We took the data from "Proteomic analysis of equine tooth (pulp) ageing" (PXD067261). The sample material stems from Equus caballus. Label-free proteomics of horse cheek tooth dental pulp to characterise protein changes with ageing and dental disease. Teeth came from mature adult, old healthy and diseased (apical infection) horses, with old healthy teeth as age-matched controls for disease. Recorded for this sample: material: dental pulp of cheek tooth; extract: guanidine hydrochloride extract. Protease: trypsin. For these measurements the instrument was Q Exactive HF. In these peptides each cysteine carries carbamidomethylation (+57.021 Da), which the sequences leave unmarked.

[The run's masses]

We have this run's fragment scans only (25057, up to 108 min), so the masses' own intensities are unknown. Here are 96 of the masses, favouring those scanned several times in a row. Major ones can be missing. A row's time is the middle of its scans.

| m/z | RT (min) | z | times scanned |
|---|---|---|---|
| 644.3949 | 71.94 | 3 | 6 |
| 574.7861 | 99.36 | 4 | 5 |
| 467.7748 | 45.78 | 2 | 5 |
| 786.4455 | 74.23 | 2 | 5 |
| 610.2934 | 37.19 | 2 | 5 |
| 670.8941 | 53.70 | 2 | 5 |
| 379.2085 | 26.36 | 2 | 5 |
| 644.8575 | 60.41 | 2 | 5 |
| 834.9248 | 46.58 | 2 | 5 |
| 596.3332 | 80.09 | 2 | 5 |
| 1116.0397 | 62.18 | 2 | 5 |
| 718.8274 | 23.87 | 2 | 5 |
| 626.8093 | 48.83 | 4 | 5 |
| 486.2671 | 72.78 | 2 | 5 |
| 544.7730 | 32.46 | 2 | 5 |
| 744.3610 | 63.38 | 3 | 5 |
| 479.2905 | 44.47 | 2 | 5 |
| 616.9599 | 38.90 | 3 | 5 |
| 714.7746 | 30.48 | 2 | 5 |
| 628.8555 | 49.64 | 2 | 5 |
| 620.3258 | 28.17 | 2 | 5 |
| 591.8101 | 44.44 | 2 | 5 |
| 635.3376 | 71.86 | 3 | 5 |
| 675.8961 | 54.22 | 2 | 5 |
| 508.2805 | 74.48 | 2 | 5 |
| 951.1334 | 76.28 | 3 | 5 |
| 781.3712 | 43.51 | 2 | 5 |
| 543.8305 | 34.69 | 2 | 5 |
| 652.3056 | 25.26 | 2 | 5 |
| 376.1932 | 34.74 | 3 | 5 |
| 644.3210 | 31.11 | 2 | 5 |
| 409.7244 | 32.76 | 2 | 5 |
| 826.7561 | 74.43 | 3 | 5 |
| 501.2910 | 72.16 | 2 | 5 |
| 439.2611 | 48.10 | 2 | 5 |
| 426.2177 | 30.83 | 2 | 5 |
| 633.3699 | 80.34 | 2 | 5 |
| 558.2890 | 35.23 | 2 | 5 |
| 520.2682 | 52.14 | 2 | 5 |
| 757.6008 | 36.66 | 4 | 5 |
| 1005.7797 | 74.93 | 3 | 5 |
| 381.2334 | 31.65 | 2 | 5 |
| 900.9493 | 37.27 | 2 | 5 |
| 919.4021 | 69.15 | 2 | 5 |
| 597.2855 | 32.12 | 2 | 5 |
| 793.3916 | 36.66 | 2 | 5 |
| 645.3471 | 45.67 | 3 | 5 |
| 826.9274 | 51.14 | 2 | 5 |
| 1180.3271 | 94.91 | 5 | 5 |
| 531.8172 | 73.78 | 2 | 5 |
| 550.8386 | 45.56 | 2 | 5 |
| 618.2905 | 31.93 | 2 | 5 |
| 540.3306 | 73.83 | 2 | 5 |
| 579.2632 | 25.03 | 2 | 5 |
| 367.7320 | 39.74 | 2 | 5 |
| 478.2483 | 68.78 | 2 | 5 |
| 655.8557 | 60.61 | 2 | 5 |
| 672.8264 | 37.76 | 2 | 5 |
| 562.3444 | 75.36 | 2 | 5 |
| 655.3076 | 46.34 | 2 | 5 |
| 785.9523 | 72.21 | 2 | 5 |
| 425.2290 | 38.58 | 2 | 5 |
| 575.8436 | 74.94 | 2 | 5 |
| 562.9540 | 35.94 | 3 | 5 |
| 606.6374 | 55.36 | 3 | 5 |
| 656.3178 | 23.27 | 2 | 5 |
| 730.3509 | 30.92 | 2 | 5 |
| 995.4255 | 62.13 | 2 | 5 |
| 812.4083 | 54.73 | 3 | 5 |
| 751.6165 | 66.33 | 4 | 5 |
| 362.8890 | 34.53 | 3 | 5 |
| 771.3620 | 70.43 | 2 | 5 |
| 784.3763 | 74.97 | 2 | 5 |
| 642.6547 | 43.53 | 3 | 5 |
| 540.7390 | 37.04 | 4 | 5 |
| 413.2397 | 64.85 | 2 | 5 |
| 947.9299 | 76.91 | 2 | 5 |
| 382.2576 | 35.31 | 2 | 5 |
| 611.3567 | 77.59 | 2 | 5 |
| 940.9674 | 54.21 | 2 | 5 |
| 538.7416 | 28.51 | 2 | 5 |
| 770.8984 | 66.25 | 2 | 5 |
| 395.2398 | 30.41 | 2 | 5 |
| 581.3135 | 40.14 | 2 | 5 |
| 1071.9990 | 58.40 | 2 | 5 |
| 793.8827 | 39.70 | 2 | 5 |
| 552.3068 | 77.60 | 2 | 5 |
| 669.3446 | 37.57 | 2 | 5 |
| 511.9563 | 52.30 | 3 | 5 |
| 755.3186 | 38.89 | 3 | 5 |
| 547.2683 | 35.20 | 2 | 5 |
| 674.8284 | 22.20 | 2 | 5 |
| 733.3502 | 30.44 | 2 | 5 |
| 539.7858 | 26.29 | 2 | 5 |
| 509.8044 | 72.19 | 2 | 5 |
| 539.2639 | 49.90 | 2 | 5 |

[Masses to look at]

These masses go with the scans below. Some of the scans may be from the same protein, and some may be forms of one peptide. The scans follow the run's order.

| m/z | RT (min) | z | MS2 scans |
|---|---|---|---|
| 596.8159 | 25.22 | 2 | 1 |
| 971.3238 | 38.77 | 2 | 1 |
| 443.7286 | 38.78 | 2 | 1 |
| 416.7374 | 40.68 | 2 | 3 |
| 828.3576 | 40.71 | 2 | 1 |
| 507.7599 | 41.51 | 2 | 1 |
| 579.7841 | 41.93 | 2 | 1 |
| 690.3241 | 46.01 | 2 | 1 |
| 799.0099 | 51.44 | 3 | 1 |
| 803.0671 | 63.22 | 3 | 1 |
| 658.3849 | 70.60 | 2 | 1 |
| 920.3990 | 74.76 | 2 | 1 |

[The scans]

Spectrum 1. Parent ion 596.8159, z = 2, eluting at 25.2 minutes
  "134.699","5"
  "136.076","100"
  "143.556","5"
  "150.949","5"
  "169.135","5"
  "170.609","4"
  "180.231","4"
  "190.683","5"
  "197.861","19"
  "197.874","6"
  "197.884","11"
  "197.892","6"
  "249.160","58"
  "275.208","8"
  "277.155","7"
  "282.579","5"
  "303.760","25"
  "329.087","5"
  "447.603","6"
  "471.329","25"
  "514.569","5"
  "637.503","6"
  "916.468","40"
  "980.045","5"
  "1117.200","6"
Peak identities:
275.208,y2+
471.329,y4+
916.468,y9+
277.155,b2+
249.160,a2+
136.076,Y immonium
Match: YLGGTDDPVKK
Match confidence: good, 90%
Other contenders: none
Source protein: Carboxylic ester hydrolase (LOC106782960, A0A9L0RRU9)

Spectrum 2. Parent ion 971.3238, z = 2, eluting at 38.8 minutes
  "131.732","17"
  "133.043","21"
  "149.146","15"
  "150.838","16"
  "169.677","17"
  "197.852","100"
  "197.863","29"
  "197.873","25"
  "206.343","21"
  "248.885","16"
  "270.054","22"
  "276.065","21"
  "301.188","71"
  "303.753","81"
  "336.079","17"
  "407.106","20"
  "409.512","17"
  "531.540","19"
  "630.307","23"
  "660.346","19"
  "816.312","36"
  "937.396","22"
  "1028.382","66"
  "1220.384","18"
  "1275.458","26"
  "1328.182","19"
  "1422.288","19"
Peak identities:
816.312,y6+
1275.458,y10+
276.065,b2+
407.106,b3+
133.043,a1+
Match: CDMEMSCPDGYTCCR
Match confidence: good, 90%
Other contenders: none
Source protein: Progranulin (GRN, F7AB03)

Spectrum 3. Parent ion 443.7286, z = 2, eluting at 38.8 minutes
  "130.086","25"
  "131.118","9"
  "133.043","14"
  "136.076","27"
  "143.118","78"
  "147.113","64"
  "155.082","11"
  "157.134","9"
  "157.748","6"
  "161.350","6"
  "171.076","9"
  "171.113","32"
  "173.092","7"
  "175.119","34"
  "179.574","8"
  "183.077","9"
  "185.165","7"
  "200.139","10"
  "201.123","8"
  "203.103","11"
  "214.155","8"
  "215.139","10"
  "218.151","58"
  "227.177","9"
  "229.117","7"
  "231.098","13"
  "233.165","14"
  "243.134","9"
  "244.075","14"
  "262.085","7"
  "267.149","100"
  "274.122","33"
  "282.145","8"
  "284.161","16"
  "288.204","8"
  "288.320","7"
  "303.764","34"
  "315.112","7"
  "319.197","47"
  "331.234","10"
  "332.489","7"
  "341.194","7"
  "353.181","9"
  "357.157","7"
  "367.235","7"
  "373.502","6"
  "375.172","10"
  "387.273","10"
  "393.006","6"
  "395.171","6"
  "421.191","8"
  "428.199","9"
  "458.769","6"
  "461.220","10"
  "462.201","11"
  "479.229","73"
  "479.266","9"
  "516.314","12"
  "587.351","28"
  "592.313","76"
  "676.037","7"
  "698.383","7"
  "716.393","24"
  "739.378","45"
Peak identities:
147.113,y1+
218.151,y2+
319.197,y3+
479.229,y4+
592.313,y5+
739.378,y6+
130.086,y1-NH3+
200.139,y2-H2O+
201.123,y2-NH3+
461.220,y4-H2O+
462.201,y4-NH3+
267.149,a2+
155.082,int TA-H2O
173.092,int TA
244.075,int CT-H2O
262.085,int CT
274.122,int IC
357.157,int ICT-H2O
375.172,int ICT
421.191,int FIC
133.043,C(cam) immonium
Match: FFICTAK
Match confidence: firm, 99%
Other contenders: none
Source protein: Peptidyl-prolyl cis-trans isomerase (PPIA, F6X6A6)

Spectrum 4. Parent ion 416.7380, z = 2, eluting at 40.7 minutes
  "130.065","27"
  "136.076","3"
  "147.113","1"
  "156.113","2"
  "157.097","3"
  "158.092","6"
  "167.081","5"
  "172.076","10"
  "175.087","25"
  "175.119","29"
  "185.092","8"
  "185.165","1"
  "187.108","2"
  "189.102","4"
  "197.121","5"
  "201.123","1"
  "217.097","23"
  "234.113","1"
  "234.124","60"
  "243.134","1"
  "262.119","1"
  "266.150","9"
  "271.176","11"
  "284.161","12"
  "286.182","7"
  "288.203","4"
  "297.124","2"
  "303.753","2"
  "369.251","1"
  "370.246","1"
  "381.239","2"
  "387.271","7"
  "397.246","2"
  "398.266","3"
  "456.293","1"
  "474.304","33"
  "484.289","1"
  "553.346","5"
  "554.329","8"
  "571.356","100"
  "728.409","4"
Peak identities:
175.119,y1+
288.203,y2+
387.271,y3+
474.304,y4+
571.356,y5+
286.182,y5++
262.119,b2+
158.092,y1-NH3+
271.176,y2-NH3+
370.246,y3-NH3+
456.293,y4-H2O+
553.346,y5-H2O+
554.329,y5-NH3+
234.124,a2+
157.097,int PS-CO
167.081,int PS-H2O
185.092,int PS
187.108,int SV
266.150,int PSV-H2O
284.161,int PSV
397.246,int PSVL
Match: NFPSVLR
Match confidence: firm, 99%
Other contenders: none
Source protein: Ig mu chain C region (IGHM, A0A3Q2H908)

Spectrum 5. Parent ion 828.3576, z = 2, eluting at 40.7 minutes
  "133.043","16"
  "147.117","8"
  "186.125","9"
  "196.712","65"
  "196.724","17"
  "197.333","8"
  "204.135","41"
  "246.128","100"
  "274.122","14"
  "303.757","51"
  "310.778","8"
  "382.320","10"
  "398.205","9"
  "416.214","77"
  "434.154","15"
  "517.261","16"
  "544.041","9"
Peak identities:
204.135,y2+
416.214,y4+
517.261,y5+
274.122,b2+
434.154,b3+
186.125,y2-H2O+
398.205,y4-H2O+
133.043,a1+
246.128,a2+
Match: CLCNEGYELTPDGK
Match confidence: good, 90%
Other contenders: none
Source protein: Fibrillin-2 (FBN2, F6ZXJ2)

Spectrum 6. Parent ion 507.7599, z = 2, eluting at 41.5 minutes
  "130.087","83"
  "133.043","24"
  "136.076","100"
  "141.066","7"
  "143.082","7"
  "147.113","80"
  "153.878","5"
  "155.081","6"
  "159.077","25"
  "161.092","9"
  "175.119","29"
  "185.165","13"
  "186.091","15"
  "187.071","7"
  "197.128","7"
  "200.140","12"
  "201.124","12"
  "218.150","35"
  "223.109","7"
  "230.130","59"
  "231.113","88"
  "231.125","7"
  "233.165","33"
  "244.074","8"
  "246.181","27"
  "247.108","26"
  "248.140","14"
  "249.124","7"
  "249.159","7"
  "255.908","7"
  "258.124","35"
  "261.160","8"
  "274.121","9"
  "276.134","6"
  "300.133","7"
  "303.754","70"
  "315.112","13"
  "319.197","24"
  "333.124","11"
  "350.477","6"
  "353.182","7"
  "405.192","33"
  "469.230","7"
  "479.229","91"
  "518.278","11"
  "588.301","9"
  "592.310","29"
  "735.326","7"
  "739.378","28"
Against scan 3, this peptide measures about 128.06 Da heavier. Recurring here: scan 3's y1+, y2+, y3+, y4+, y5+ and y6+.
Peak identities:
147.113,y1+
218.150,y2+
319.197,y3+
479.229,y4+
592.310,y5+
739.378,y6+
276.134,b2+
130.087,y1-NH3+
200.140,y2-H2O+
201.124,y2-NH3+
231.113,y4-H2O++
258.124,b2-H2O+
405.192,b3-H2O+
518.278,b4-H2O+
248.140,a2+
233.165,int FI-CO
261.160,int FI
274.121,int IC
315.112,int CTA-H2O
333.124,int CTA
133.043,C(cam) immonium
Match: QFFICTAK
Match confidence: firm, 99%
Other contenders: none
Source protein: Peptidyl-prolyl cis-trans isomerase (PPIA, F6X6A6)

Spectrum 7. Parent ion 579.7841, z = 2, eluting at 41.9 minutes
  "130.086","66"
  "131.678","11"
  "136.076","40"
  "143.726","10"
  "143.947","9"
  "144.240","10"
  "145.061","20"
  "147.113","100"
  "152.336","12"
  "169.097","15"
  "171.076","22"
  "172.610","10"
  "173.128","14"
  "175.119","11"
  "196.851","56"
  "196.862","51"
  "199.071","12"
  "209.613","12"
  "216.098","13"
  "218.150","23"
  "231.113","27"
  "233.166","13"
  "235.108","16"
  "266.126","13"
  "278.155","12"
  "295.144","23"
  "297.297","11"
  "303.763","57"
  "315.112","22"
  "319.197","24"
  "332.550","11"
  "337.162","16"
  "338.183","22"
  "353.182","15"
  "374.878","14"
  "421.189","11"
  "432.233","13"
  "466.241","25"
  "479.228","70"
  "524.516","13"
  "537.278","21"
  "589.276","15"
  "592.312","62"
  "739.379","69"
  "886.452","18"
Against scan 6, the neutral mass is about 144.05 Da heavier. The peaks in common include that scan's y1+, y2+, y3+, y4+, y5+ and y6+.
Peak identities:
147.113,y1+
218.150,y2+
319.197,y3+
479.228,y4+
592.312,y5+
739.379,y6+
886.452,y7+
145.061,b2+
130.086,y1-NH3+
421.189,int FIC
Match: GSQFFICTAK
Match confidence: firm, 99%
Other contenders: none
Source protein: Peptidyl-prolyl cis-trans isomerase (PPIA, F6X6A6)

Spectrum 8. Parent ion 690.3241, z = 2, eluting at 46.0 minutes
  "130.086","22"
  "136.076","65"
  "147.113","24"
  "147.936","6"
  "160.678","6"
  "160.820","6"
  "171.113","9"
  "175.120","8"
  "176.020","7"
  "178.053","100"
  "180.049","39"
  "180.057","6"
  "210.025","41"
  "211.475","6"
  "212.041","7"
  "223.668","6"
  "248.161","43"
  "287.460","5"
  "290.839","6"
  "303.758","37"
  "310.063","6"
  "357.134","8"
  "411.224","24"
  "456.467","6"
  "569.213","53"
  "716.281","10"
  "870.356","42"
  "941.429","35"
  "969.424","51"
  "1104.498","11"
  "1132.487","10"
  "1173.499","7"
Peak identities: none made
Match: unassigned

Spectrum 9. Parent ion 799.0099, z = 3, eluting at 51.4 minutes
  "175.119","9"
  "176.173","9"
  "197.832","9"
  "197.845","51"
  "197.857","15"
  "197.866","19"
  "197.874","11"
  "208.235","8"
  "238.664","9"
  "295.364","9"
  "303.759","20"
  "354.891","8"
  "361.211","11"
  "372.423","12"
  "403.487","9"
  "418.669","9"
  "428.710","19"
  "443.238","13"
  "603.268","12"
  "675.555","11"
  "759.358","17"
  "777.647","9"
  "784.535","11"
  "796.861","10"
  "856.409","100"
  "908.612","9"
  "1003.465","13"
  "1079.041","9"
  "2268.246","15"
Peak identities:
175.119,y1+
443.238,y4+
603.268,y5+
759.358,y7+
856.409,y8+
428.710,y8++
Match: GVTCEDVNECEVFPGVCPNGR
Match confidence: good, 90%
Other contenders: none
Source protein: Fibrillin-2 (FBN2, F6ZXJ2)

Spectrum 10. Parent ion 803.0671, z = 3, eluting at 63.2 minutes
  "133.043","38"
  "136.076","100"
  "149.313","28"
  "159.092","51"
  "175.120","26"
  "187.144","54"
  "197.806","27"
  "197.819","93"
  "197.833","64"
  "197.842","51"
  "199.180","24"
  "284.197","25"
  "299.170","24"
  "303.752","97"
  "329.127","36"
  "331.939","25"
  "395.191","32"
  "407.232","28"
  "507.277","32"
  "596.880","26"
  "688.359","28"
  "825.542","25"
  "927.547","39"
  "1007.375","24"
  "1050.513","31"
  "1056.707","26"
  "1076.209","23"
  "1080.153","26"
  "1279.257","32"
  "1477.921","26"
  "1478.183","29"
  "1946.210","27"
Peak identities: none made
Match: unassigned

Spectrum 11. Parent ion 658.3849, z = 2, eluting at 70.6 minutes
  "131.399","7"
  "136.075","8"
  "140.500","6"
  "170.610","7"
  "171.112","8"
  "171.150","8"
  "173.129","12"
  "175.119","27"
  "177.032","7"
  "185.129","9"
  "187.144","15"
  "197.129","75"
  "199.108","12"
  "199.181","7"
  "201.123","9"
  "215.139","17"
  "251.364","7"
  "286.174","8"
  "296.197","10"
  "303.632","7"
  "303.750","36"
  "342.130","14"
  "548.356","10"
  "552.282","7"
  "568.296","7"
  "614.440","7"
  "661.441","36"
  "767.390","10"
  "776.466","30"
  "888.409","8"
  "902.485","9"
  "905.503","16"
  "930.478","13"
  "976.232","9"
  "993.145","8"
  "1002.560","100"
Peak identities:
175.119,y1+
548.356,y4+
661.441,y5+
776.466,y6+
905.503,y7+
1002.560,y8+
215.139,b2+
197.129,b2-H2O+
296.197,b3-H2O+
187.144,a2+
173.129,int TV-CO
201.123,int TV
342.130,int PED
568.296,int PEDLL
Match: LTVPEDLLIFR
Match confidence: firm, 99%
Other contenders: none
Source protein: Mannose-6-phosphate isomerase (MPI, A0A9L0S621)

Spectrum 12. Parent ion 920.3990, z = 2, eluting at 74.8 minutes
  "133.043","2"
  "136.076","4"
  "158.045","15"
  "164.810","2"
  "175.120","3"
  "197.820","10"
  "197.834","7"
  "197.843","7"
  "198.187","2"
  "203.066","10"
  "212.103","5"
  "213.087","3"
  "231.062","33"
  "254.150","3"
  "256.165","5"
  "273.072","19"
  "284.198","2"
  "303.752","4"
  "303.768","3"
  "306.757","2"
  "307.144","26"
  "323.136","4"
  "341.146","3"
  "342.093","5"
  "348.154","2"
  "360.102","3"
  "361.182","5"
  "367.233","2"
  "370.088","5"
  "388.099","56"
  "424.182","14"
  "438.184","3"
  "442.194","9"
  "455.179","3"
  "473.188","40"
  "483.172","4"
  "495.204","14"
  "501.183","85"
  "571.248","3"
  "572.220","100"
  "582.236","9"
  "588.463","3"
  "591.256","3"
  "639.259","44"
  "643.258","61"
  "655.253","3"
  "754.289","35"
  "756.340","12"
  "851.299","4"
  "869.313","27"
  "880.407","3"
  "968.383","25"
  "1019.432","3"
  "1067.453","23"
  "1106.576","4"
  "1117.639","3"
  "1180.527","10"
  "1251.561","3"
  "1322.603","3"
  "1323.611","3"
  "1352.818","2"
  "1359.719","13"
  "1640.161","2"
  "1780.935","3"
Peak identities: none made
Match: no reliable match

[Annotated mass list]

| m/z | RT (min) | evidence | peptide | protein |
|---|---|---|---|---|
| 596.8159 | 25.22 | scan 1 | YLGGTDDPVKK | Carboxylic ester hydrolase (A0A9L0RRU9) |
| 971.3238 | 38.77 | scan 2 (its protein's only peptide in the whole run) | CDMEMSCPDGYTCCR | GRN (rests on one peptide) |
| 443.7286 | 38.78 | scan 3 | FFICTAK | PPIA |
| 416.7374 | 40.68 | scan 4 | NFPSVLR | IGHM |
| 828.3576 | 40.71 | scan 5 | CLCNEGYELTPDGK | FBN2 |
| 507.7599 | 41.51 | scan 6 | QFFICTAK | PPIA |
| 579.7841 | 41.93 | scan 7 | GSQFFICTAK | PPIA |
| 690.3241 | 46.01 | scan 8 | unknown | - |
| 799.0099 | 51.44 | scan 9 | GVTCEDVNECEVFPGVCPNGR | FBN2 |
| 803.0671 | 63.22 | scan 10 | unknown | - |
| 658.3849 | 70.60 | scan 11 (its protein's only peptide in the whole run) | LTVPEDLLIFR | MPI (rests on one peptide) |
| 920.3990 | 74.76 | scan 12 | unknown | - |

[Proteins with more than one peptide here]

- Scans 3, 6 and 7: 3 peptides of Peptidyl-prolyl cis-trans isomerase (PPIA, F6X6A6). These scans cover residues 109-118 of its 164 residues.
- Scans 5 and 9: 2 peptides of Fibrillin-2 (FBN2, F6ZXJ2). These scans cover residues 950-970 and 1999-2012 of its 2912 residues.